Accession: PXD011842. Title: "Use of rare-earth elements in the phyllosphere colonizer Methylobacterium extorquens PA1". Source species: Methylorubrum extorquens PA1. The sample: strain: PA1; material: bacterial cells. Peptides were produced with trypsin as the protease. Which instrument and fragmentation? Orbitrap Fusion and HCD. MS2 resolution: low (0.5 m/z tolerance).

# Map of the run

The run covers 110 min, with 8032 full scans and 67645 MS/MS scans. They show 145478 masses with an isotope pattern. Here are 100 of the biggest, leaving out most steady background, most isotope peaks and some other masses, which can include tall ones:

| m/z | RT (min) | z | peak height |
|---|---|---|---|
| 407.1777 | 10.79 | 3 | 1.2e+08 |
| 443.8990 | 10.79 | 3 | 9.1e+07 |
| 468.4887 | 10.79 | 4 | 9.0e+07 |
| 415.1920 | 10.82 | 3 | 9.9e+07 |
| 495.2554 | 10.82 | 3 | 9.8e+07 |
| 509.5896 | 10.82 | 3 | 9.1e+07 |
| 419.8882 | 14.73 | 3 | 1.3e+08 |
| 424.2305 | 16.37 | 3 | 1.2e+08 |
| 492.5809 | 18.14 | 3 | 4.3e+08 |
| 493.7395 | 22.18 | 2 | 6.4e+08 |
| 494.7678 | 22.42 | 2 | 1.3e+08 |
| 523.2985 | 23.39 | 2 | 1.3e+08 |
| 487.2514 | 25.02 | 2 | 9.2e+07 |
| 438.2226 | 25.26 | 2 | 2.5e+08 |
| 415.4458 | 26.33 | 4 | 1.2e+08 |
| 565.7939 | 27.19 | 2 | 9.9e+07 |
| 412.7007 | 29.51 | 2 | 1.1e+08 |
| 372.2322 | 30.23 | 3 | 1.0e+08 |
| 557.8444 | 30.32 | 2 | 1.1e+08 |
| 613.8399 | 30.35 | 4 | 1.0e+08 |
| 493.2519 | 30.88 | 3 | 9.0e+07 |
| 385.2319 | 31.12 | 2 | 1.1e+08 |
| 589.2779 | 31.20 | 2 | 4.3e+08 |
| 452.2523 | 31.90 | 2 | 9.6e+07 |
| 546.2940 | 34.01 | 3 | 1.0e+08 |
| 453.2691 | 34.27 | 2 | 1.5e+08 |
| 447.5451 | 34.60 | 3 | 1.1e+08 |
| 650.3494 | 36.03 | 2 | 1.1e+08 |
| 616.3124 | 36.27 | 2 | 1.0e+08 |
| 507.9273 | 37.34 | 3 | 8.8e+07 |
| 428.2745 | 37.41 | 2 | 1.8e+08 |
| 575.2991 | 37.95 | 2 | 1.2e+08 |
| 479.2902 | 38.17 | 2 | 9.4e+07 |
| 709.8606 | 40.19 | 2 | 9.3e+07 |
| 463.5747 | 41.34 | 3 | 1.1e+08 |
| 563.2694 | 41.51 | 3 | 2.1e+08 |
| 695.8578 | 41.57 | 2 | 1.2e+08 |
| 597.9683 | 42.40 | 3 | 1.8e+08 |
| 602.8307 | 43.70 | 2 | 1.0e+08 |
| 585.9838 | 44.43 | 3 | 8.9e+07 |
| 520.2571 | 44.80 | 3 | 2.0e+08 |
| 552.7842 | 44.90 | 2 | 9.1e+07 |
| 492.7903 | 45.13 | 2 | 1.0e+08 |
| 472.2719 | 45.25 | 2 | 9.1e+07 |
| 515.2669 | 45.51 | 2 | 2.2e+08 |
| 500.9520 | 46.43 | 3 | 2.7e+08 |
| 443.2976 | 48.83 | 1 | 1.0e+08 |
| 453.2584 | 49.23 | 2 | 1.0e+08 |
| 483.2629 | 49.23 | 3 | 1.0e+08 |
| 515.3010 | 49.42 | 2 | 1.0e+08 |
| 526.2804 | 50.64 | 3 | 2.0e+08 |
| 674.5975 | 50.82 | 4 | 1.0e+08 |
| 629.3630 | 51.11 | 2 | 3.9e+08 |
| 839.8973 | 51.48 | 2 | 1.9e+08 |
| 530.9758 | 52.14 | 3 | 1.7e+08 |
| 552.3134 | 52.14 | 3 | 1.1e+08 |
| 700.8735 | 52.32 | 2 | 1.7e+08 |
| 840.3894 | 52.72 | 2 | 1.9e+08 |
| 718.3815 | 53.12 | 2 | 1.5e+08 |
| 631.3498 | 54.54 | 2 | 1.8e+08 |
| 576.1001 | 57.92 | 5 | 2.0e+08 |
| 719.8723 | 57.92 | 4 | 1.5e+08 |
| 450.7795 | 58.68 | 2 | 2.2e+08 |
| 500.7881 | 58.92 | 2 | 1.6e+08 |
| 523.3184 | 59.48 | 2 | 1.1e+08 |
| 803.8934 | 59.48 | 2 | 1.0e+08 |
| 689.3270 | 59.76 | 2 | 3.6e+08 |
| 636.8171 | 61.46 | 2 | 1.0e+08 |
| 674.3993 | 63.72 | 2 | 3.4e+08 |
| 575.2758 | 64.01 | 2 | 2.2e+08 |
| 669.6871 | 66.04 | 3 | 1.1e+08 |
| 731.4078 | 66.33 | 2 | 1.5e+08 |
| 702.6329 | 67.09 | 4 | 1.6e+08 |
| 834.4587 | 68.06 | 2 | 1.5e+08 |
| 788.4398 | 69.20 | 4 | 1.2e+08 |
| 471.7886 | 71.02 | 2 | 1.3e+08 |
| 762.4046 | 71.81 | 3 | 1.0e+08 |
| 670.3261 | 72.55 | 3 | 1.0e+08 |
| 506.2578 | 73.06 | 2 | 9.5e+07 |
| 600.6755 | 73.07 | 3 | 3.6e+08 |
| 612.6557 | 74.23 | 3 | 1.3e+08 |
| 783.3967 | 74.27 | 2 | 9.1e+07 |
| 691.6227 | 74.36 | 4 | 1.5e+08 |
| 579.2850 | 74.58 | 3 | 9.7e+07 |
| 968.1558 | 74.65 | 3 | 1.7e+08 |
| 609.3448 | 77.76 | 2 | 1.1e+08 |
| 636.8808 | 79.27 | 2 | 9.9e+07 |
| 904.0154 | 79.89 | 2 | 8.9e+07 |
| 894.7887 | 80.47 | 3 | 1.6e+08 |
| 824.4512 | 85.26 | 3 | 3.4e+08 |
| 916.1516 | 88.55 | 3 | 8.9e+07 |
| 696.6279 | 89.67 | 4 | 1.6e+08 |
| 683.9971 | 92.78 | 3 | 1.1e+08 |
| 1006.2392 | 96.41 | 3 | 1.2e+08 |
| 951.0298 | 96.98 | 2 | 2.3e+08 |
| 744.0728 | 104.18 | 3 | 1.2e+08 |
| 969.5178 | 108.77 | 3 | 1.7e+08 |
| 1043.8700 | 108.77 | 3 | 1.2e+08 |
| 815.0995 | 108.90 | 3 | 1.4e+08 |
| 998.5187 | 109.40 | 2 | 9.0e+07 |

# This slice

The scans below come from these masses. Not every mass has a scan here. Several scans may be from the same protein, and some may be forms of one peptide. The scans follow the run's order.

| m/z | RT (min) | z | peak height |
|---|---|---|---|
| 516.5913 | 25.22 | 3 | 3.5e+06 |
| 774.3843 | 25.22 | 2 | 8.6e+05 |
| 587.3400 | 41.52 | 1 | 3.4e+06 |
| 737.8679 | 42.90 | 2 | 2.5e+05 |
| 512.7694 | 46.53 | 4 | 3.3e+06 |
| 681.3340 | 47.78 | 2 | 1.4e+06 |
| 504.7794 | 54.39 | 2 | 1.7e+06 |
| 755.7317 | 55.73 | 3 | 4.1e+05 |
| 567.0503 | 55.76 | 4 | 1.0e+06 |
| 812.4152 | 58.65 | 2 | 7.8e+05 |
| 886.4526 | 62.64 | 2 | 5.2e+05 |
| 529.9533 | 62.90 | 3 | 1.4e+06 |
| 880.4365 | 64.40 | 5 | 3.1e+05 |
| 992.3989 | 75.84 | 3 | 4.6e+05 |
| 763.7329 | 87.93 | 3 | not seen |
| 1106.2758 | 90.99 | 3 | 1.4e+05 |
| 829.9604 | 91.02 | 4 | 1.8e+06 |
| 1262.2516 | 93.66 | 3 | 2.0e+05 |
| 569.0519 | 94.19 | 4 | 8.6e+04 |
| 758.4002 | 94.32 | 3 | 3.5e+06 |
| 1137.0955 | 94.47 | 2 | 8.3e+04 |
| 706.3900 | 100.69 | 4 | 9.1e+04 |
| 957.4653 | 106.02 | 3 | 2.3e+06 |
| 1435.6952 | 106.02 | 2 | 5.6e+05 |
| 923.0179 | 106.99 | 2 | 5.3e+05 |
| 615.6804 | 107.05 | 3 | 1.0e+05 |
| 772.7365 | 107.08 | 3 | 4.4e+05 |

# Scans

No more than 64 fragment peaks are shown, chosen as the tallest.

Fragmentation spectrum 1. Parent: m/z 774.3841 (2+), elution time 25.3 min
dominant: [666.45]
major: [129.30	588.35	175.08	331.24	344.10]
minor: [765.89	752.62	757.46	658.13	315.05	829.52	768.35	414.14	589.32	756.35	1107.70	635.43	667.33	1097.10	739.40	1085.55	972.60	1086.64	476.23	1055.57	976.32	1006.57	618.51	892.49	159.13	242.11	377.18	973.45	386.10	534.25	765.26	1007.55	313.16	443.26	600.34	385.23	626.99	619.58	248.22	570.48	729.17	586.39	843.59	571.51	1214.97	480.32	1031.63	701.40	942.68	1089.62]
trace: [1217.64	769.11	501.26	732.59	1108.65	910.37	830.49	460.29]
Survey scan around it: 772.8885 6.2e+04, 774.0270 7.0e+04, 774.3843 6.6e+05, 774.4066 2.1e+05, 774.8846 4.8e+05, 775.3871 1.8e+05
Possible sequences:
  TDC(cam)VIIQSQGDRR | 0.99
Fragment ions: y11^2 at 666.45; y1 at 175.08; y2 at 331.24; y7-17 at 829.52; b10-17 at 1085.55; b4 at 476.23; y9-17 at 1055.57; b3 at 377.18; y2-18 at 313.16; y10^2 at 586.39; y8^2 at 480.32; y6-17 at 701.40; b11 at 1217.64

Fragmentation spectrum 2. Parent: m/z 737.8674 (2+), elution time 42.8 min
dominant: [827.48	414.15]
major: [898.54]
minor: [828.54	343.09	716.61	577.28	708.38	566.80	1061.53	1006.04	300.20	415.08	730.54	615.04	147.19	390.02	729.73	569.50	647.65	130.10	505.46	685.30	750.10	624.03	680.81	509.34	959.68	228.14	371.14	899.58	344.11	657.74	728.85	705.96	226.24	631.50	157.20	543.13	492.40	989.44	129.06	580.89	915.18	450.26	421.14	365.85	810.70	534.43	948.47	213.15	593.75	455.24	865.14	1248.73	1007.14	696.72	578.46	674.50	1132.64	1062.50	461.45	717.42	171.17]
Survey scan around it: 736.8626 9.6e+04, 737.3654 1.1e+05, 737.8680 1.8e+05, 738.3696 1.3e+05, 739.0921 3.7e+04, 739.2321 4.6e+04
Possible sequences:
  (carb)-AIDAYAPPKDSQR | 0.90
Fragment ions: y7 at 827.48; b4 at 414.15; y8 at 898.54; y7 M+1 at 828.54; b3 at 343.09; b5 at 577.28; y10^2 at 566.80; y9 at 1061.53; b4 M+1 at 415.08; y6 at 730.54; y3 at 390.02; precursor-17^2 at 729.73; y4 at 505.46; y12^2 at 680.81; b2 at 228.14; y8 M+1 at 899.58; precursor-18^2 at 728.85; y1-18 at 157.20; y6^2 at 365.85; b5 M+1 at 578.46; y10 at 1132.64; y9 M+1 at 1062.50

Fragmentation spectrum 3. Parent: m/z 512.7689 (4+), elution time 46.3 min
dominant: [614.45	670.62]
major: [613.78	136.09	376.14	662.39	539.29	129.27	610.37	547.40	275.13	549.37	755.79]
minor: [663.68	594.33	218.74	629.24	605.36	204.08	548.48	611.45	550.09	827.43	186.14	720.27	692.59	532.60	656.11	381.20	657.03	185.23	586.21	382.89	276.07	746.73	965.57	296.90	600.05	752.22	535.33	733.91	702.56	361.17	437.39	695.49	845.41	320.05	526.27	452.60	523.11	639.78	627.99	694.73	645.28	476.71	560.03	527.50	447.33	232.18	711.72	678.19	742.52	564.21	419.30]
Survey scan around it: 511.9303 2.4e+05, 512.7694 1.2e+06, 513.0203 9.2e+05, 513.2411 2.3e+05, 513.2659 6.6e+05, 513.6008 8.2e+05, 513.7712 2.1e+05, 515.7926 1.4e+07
Possible sequences:
  YRVQLDQGHEIVAYTAGK | 0.99
Fragment ions: b11^2 at 670.62; b10^2 at 613.78; imm(Y) at 136.09; y4 at 376.14; y5 at 539.29; y6 at 610.37; b4 at 547.40; y3 at 275.13; b9^2 at 549.37; y2 at 204.08; y2-18 at 186.14; b2 at 320.05; y13^2 at 694.73; b3 at 419.30

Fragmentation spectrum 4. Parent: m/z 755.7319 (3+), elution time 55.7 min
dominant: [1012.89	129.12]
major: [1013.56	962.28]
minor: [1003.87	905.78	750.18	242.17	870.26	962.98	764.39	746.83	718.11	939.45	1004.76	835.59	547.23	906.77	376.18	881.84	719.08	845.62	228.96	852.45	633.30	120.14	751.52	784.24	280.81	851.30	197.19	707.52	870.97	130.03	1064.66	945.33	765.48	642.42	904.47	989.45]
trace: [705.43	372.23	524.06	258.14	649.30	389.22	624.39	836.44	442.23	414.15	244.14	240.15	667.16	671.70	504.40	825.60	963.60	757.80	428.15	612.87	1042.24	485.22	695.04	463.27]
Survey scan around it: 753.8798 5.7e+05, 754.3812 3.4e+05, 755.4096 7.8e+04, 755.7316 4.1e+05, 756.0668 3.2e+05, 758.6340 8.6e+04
Possible sequences:
  IKTLAGDRVTVEMSPYDLEK | 0.99
Fragment ions: y18^2 at 1012.89; y1-18 at 129.12; y17^2 at 962.28; y18-18^2 or y18-17^2 at 1003.87; y16^2 at 905.78; b2 at 242.17; y15^2 at 870.26; y6 at 764.39; y19^3 at 718.11; b17^2 at 939.45; b14^2 at 751.52; y7 at 851.30; y6 M+1 at 765.48; b12^2 at 642.42; y3-17 at 372.23; y2-18 at 258.14; y5-18 at 649.30; y3 at 389.22; y4 at 504.40

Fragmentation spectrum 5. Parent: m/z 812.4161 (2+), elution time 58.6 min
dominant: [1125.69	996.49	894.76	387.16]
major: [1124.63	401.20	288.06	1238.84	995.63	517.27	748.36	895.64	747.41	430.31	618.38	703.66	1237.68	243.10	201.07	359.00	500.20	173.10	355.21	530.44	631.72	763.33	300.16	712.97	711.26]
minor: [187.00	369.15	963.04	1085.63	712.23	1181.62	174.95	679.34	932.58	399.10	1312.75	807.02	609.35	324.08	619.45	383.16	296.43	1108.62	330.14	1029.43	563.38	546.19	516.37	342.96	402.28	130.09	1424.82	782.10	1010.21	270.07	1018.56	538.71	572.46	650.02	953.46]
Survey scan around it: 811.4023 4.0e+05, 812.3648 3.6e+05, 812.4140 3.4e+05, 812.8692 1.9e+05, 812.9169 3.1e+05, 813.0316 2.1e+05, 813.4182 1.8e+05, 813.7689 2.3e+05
Possible sequences:
  VTGEIETFETSGVVR | 0.99
Fragment ions: y8 at 894.76; b4 at 387.16; y10 at 1124.63; y9 at 995.63; y5 at 517.27; y8 M+1 at 895.64; y7 at 747.41; y4 at 430.31; y6 at 618.38; y11 at 1237.68; b2 at 201.07; b5 at 500.20; a2 at 173.10; y3-18 at 355.21; b4-18 at 369.15; y1 at 174.95

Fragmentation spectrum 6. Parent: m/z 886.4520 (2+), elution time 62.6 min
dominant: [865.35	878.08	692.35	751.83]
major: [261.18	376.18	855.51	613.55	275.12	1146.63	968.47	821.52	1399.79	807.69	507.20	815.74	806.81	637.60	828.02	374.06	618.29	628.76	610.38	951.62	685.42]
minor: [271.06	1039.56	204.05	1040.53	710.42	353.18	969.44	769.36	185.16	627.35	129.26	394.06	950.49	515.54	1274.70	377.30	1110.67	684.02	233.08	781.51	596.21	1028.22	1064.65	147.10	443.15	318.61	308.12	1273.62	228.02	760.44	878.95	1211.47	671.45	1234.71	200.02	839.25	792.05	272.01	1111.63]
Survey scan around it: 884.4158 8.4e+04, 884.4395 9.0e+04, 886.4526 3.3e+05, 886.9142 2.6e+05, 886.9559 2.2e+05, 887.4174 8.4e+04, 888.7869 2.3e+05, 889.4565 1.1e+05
Relative to scan 3, the neutral mass is about 276.16 Da lighter. Shared peaks include that scan's y2, y3 and y4. Shifted by that mass: scan 3's b4 to 271.06 (b2 here).
Possible sequences:
  (carb)-VQLDQGHEIVAYTAGK | 0.85
Fragment ions: y14^2 at 751.83; y4 at 376.18; y3 at 275.12; b7 at 821.52; y15^2 at 815.74; y12^2 at 637.60; y6 or b5-17 at 610.38; y9 at 951.62; b2 at 271.06; y2 at 204.05; b5 at 627.35; b8 at 950.49; y1 at 147.10; y12 at 1273.62

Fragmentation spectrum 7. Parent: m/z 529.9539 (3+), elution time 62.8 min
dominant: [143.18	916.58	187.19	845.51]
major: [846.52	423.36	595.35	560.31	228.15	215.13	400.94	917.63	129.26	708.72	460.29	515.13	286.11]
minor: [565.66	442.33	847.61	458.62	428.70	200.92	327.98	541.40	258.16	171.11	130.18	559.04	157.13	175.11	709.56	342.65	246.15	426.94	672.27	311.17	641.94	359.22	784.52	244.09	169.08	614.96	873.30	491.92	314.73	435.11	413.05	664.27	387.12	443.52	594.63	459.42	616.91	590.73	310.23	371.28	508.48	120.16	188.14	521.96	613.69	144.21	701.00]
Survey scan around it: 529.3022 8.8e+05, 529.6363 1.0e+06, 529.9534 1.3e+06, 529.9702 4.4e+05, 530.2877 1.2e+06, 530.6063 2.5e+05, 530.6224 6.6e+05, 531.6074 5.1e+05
Possible sequences:
  GSRVGGGTETLDVALR | 0.65
Fragment ions: y8 at 916.58; b9^2 at 400.94; y8 M+1 at 917.63; b7^2 at 286.11; y1-18 at 157.13; y1 at 175.11; b8 at 672.27; y3 at 359.22; b11^2 at 508.48

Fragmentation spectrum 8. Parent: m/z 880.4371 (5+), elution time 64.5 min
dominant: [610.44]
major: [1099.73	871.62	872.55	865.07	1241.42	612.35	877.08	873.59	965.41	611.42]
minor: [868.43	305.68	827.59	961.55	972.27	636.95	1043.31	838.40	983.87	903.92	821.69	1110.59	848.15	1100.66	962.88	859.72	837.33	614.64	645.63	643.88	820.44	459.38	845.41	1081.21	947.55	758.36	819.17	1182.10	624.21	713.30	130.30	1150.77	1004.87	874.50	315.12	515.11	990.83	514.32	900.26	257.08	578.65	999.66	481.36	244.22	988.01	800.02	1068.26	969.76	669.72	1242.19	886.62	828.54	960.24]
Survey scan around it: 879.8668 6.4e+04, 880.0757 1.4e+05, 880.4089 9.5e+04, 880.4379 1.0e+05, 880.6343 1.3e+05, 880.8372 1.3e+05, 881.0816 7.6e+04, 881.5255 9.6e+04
Possible sequences: none found

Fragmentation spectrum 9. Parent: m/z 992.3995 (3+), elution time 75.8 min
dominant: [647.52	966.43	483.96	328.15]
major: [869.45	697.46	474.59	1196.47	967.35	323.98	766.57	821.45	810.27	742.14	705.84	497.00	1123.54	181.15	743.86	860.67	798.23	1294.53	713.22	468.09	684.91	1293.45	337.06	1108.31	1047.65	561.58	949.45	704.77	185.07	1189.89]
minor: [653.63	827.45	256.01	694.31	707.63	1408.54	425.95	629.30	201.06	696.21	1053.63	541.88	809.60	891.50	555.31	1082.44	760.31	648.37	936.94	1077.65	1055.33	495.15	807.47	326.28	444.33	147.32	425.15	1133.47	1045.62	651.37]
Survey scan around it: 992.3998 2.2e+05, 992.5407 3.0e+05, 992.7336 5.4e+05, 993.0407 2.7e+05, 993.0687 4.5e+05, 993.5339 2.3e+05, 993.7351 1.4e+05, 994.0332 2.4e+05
Possible sequences:
  YC(cam)TGDYLSYC(cam)GNLDPDDPATDQC(cam)FK | 0.99
Fragment ions: y11^2 at 647.52; y8 at 966.43; y8^2 at 483.96; y7 at 869.45; y5 at 697.46; y10 at 1196.47; y8 M+1 at 967.35; b2 at 323.98; b9 at 1123.54; y6 at 798.23; y11 at 1293.45; y19^2 at 1108.31; y8-17 at 949.45; y12^2 at 704.77; y20^2 at 1189.89; y12 at 1408.54; b6 at 760.31; b3 at 425.15

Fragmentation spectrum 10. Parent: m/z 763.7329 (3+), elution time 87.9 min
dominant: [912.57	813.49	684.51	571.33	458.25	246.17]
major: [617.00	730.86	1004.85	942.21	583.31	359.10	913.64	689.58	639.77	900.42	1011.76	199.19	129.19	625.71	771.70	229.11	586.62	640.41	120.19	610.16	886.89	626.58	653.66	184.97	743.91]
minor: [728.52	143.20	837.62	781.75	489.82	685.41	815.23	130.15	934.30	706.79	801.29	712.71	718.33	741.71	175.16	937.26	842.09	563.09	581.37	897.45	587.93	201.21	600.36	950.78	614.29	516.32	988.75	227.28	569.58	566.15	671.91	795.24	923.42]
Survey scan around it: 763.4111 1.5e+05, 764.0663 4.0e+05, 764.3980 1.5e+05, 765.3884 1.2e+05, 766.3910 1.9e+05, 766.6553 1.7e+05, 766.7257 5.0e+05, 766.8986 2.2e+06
Possible sequences:
  AKEELM(ox)QFDGLVVEILPDAR | 0.99
Fragment ions: y8 at 912.57; y7 at 813.49; y6 at 684.51; y5 or b5 at 571.33; y4 or b4 at 458.25; y2 at 246.17; b10^2 at 583.31; y8 M+1 at 913.64; b12^2 at 689.58; b11^2 at 639.77; y9 at 1011.76; y2-17 at 229.11; imm(F) at 120.19; y6 M+1 at 685.41; b6 at 718.33; y1 at 175.16; y10^2 at 563.09

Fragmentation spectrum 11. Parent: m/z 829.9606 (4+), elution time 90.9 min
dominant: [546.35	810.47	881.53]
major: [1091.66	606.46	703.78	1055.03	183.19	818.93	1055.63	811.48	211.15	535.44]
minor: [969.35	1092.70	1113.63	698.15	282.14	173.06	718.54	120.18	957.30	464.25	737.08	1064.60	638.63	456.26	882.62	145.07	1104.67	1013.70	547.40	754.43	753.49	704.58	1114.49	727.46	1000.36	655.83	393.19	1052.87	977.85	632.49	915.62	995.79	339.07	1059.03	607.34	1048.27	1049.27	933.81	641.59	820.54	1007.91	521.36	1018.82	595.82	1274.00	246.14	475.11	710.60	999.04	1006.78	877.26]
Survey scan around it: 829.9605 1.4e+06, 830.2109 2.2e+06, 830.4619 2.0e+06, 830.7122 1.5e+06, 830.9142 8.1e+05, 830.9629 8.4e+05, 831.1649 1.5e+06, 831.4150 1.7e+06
Possible sequences:
  TATSLTVSATKPDAKEPTIITVPLAGFAAAFAR | 0.99
Fragment ions: y11^2 at 546.35; y8 at 810.47; y9 at 881.53; y11 at 1091.66; y6 at 606.46; b21-18^2 at 1055.03; y8 M+1 at 811.48; y5 at 535.44; y11 M+1 at 1092.70; b22^2 at 1113.63; b2 at 173.06; imm(F) at 120.18; b19^2 at 957.30; y4 at 464.25; b19^3 at 638.63; b5-18 at 456.26; y9 M+1 at 882.62; a2 at 145.07; b22-18^2 at 1104.67; b20^2 or y20-18^2 at 1013.70; y7 at 753.49; y3 at 393.19; b10-18 at 915.62; y6 M+1 at 607.34; y31^3 at 1049.27; y2 at 246.14

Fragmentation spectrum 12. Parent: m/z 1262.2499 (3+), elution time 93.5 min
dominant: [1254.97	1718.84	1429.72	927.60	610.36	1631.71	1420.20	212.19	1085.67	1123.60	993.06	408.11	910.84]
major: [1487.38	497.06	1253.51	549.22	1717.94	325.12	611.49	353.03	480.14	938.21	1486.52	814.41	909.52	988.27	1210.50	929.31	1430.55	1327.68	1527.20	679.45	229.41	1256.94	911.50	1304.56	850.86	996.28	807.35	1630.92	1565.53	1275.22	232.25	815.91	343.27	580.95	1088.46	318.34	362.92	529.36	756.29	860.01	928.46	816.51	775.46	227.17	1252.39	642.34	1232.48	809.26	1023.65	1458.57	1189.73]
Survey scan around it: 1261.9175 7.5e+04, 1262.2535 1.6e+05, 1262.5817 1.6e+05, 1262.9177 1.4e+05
Possible sequences: no confident match

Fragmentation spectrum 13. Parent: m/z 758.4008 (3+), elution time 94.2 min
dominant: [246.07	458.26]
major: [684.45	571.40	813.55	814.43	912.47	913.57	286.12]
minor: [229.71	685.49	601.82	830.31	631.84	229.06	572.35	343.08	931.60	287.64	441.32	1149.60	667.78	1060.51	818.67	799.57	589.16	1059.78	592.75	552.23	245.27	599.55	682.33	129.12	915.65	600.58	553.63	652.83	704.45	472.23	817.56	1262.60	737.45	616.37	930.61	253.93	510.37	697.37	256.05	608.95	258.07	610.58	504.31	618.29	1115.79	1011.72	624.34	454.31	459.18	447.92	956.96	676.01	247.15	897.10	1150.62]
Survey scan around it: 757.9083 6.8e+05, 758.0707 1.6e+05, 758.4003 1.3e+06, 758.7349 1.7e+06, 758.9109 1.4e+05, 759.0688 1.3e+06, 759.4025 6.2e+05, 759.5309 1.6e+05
Against scan 10, this peptide measures about 16.00 Da lighter. Shared peaks include that scan's y2, y6, y7, y8 and y9. Shifted by that mass, divided by the ion's charge: scan 10's b11^2 to 631.84.
Possible sequences:
  AKEELMQFDGLVVEILPDAR | 0.99
Fragment ions: y2 at 246.07; y4 or b4 at 458.26; y6 at 684.45; y5 at 571.40; y7 at 813.55; y8 at 912.47; b5^2 or y5^2 at 286.12; b4^2 or y4^2 at 229.71; y6 M+1 at 685.49; b7 at 830.31; b11^2 at 631.84; y5 M+1 at 572.35; b4-17 or y4-17 at 441.32; b10 at 1149.60; b11 at 1262.60; y9 at 1011.72; b17^2 at 956.96; b10 M+1 at 1150.62

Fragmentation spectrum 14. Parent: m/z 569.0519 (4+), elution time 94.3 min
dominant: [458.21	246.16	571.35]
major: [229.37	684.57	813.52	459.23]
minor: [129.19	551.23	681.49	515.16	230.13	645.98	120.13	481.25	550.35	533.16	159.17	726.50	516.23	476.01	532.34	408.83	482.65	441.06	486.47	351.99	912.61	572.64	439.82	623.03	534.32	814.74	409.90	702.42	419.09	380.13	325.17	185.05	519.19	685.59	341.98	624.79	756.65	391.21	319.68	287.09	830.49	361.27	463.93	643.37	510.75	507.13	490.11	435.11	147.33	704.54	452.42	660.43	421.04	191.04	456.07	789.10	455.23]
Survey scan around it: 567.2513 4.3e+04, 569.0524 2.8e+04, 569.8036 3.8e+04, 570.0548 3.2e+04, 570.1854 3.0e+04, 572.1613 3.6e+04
Same neutral mass as scan 13, at another charge and at about the same time. Recurring here: scan 13's b7, y2, y6, y7 and y8.
Possible sequences:
  AKEELMQFDGLVVEILPDAR | 0.90
Fragment ions: y4 or b4 at 458.21; y2 at 246.16; y5 or b5 at 571.35; y6 at 684.57; y7 at 813.52; b12^2 at 681.49; imm(F) at 120.13; y8 at 912.61; b6 at 702.42; y6 M+1 at 685.59; b7 at 830.49; y3 at 361.27

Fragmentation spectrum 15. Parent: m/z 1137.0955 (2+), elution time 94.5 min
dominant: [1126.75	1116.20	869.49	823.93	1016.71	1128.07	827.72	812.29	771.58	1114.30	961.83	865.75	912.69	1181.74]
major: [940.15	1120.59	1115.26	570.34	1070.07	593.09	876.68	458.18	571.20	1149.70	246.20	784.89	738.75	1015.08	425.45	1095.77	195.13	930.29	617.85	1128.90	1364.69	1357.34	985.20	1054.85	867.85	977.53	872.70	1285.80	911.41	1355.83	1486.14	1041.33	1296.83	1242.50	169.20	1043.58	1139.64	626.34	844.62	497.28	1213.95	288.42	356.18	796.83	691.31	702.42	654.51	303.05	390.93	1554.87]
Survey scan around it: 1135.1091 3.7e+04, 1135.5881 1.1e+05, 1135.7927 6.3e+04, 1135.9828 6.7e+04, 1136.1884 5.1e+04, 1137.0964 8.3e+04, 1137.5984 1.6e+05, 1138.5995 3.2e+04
The same neutral mass as scan 14, in a different charge state and at about the same time. The peaks in common include that scan's b6, y2 and y8.
Possible sequences:
  AKEELMQFDGLVVEILPDAR | 0.90
Fragment ions: precursor-18^2 at 1128.07; y8 at 912.69; y11 at 1181.74; y4 or b4 at 458.18; b10 at 1149.70; y2 at 246.20; b8 at 977.53; y12 at 1296.83; b6 at 702.42

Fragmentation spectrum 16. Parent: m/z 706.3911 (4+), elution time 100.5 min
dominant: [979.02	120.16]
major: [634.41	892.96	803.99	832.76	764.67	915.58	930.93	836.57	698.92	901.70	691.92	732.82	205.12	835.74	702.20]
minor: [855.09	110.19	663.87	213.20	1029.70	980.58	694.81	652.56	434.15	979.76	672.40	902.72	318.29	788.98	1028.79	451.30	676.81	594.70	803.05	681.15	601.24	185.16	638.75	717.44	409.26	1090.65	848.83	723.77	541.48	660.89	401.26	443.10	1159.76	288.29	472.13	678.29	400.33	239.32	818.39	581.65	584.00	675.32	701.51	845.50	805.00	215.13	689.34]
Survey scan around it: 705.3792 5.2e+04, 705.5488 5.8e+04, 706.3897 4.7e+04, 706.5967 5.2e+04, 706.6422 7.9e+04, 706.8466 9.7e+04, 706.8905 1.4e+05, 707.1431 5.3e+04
Possible sequences: unknown

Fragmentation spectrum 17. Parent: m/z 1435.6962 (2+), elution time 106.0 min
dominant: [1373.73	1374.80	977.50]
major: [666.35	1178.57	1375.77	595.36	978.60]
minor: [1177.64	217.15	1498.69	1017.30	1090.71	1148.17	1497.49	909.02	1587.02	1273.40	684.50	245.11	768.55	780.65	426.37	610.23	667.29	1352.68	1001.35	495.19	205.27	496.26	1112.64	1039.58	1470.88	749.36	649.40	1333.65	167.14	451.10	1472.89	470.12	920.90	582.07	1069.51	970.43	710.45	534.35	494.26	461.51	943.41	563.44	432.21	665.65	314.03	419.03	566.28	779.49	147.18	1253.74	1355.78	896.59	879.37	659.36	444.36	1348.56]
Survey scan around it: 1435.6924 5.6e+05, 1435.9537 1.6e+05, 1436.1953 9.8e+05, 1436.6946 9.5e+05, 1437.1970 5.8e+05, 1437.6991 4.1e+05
Possible sequences:
  GAPFSFC(cam)VSDGC(cam)LVPVSLPTLATDTMK | 0.90
Fragment ions: y13 at 1373.73; y13 M+1 at 1374.80; y9 at 977.50; y6 at 666.35; y5 at 595.36; y9 M+1 at 978.60; y11 at 1177.64; y10 at 1090.71; y6 M+1 at 667.29; b7-18 at 749.36; y6-17 at 649.40; y14 at 1472.89; y4 at 494.26; a5 at 432.21; y7 at 779.49; y1 at 147.18; y13-18 at 1355.78

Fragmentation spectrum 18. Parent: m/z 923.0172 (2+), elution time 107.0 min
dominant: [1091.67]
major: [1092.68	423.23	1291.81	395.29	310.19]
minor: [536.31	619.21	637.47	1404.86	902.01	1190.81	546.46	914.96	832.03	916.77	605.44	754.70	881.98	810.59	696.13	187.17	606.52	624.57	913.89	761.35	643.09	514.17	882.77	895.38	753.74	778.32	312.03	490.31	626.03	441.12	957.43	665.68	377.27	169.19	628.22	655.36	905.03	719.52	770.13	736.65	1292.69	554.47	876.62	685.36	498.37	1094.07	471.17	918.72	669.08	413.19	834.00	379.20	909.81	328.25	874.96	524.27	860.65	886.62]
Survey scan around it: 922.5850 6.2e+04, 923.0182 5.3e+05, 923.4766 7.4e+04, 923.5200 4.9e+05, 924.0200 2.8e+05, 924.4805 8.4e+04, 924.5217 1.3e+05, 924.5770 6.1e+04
Compared with scan 11, this peptide measures about 1471.79 Da lighter. Shared peaks include scan 11's y8, y11 and y11^2.
Possible sequences:
  EPTIITVPLAGFAAAFAR | 0.90
Fragment ions: y11 at 1091.67; b4-18 at 423.23; y13 at 1291.81; b3-18 at 310.19; b5-18 at 536.31; b6-18 at 637.47; y14 at 1404.86; y12 at 1190.81; y11^2 at 546.46; y8 at 810.59; b6 at 655.36; y13 M+1 at 1292.69; b5 at 554.47; a4 at 413.19; b3 at 328.25

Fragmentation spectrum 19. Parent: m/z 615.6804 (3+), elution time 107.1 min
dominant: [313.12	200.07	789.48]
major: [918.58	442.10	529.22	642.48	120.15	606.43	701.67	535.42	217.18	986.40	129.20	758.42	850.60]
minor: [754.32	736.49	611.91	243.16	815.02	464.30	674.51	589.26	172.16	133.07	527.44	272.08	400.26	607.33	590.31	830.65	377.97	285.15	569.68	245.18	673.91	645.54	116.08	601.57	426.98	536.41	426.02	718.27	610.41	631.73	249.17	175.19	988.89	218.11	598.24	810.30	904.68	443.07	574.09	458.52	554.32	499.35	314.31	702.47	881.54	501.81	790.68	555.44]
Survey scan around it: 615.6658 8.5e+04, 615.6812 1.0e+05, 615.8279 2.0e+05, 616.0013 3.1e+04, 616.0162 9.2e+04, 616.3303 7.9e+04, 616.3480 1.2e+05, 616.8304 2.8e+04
Compared with scan 11, the neutral mass is about 1471.79 Da lighter. Shared peaks include that scan's y4, y5, y6 and y9.
Possible sequences:
  EPTIITVPLAGFAAAFAR | 0.90
Fragment ions: imm(F) at 120.15; y6 at 606.43; y5 at 535.42; b7 at 754.32; b7-18 or y7-17 at 736.49; y4 at 464.30; y6 M+1 at 607.33; y1 at 175.19; y16^2 or y8 at 810.30; b5 at 554.32; y9 at 881.54

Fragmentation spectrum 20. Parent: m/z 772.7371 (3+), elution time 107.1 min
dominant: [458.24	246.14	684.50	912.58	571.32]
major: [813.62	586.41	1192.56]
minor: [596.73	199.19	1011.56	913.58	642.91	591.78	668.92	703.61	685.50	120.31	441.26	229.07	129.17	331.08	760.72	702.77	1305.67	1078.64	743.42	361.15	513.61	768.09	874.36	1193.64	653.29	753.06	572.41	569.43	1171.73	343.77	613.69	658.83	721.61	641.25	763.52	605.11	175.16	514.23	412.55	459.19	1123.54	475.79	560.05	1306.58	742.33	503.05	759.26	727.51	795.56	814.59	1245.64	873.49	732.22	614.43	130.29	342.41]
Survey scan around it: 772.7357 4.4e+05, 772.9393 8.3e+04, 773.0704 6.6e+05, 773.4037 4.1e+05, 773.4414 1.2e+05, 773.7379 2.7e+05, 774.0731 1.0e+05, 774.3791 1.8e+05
Compared with scan 13, the neutral mass is about 43.01 Da heavier. The peaks in common include that scan's y2, y5, y6, y7, y8 and y9. Moved by the same mass, divided by the ion's charge: scan 13's b10 to 1192.56, b11 to 1305.67, b11^2 to 653.29.
Possible sequences:
  (carb)-AKEELMQFDGLVVEILPDAR | 0.60
  AK(carb)EELMQFDGLVVEILPDAR | 0.20
The site of the modification is ambiguous.
Fragment ions for the first candidate: y4 at 458.24; y2 at 246.14; y6 at 684.50; y8 at 912.58; y5 at 571.32; y7 at 813.62; b10 at 1192.56; b10^2 at 596.73; y9 at 1011.56; y8 M+1 at 913.58; y6 M+1 at 685.50; y4-17 at 441.26; b12^2 at 702.77; b11 at 1305.67; b13-18^2 at 743.42; y3 at 361.15; b10 M+1 at 1193.64; b11^2 at 653.29; y5 M+1 at 572.41; y1 at 175.16; y4 M+1 at 459.19; b11 M+1 at 1306.58; y7 M+1 at 814.59; b7 or b15^2 at 873.49; b5 at 614.43

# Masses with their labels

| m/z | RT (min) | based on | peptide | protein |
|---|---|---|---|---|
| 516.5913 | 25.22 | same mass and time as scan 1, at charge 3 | TDC(cam)VIIQSQGDRR | Invasion associated locus B family protein (A0AAX3WC45) |
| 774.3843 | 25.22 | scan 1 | TDC(cam)VIIQSQGDRR | Invasion associated locus B family protein (A0AAX3WC45) |
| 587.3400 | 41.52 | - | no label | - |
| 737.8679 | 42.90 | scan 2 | (carb)-AIDAYAPPKDSQR | 3',5'-cyclic-nucleotide phosphodiesterase (A0A1P8QVM0) |
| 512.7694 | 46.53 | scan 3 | YRVQLDQGHEIVAYTAGK | infA |
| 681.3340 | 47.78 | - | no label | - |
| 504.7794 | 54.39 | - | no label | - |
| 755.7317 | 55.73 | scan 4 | IKTLAGDRVTVEMSPYDLEK | infA |
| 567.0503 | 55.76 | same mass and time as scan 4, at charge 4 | IKTLAGDRVTVEMSPYDLEK | infA |
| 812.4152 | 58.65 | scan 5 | VTGEIETFETSGVVR | Transglutaminase-like domain (A0A2N9ASC2) |
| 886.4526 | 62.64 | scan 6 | (carb)-VQLDQGHEIVAYTAGK | infA |
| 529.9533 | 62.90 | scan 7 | GSRVGGGTETLDVALR (uncertain) | Transglutaminase-like domain (A0A2N9ASC2), if the peptide is right |
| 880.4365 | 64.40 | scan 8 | no label | - |
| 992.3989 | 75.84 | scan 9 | YC(cam)TGDYLSYC(cam)GNLDPDDPATDQC(cam)FK | 3',5'-cyclic-nucleotide phosphodiesterase (A0A1P8QVM0) |
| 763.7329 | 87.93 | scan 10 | AKEELM(ox)QFDGLVVEILPDAR | infA |
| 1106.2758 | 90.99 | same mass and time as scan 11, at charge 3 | TATSLTVSATKPDAKEPTIITVPLAGFAAAFAR | Invasion associated locus B family protein (A0AAX3WC45) |
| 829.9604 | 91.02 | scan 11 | TATSLTVSATKPDAKEPTIITVPLAGFAAAFAR | Invasion associated locus B family protein (A0AAX3WC45) |
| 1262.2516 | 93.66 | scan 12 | no label | - |
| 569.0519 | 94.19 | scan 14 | AKEELMQFDGLVVEILPDAR | infA |
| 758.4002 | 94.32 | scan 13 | AKEELMQFDGLVVEILPDAR | infA |
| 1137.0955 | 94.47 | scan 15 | AKEELMQFDGLVVEILPDAR | infA |
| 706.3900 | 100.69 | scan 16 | no label | - |
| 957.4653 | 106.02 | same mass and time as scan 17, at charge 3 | GAPFSFC(cam)VSDGC(cam)LVPVSLPTLATDTMK | Invasion associated locus B family protein (A0AAX3WC45) |
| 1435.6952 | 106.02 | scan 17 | GAPFSFC(cam)VSDGC(cam)LVPVSLPTLATDTMK | Invasion associated locus B family protein (A0AAX3WC45) |
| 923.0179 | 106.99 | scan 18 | EPTIITVPLAGFAAAFAR | Invasion associated locus B family protein (A0AAX3WC45) |
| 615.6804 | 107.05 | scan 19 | EPTIITVPLAGFAAAFAR | Invasion associated locus B family protein (A0AAX3WC45) |
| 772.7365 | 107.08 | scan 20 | (carb)-AKEELMQFDGLVVEILPDAR (uncertain) | infA, if the peptide is right |

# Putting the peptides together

- Scans 1, 11, 17, 18 and 19: 4 peptides of Invasion associated locus B family protein (KEC54_16965, A0AAX3WC45, Methylorubrum extorquens). These scans cover residues 106-118 and 164-223 of its 229 residues.
- Scans 2 and 9: 2 peptides of 3',5'-cyclic-nucleotide phosphodiesterase (KEC54_10155, A0A1P8QVM0, Methylorubrum extorquens). These scans cover residues 38-62 and 75-87 of its 92 residues.
- Scans 3, 4, 6, 10, 13, 14 and 15: 4 peptides of Translation initiation factor IF-1 (infA, A0A1S1P2X5, Methylorubrum extorquens). These scans cover residues 2-39 and 45-64 of its 91 residues. Scan 20 may belong here too.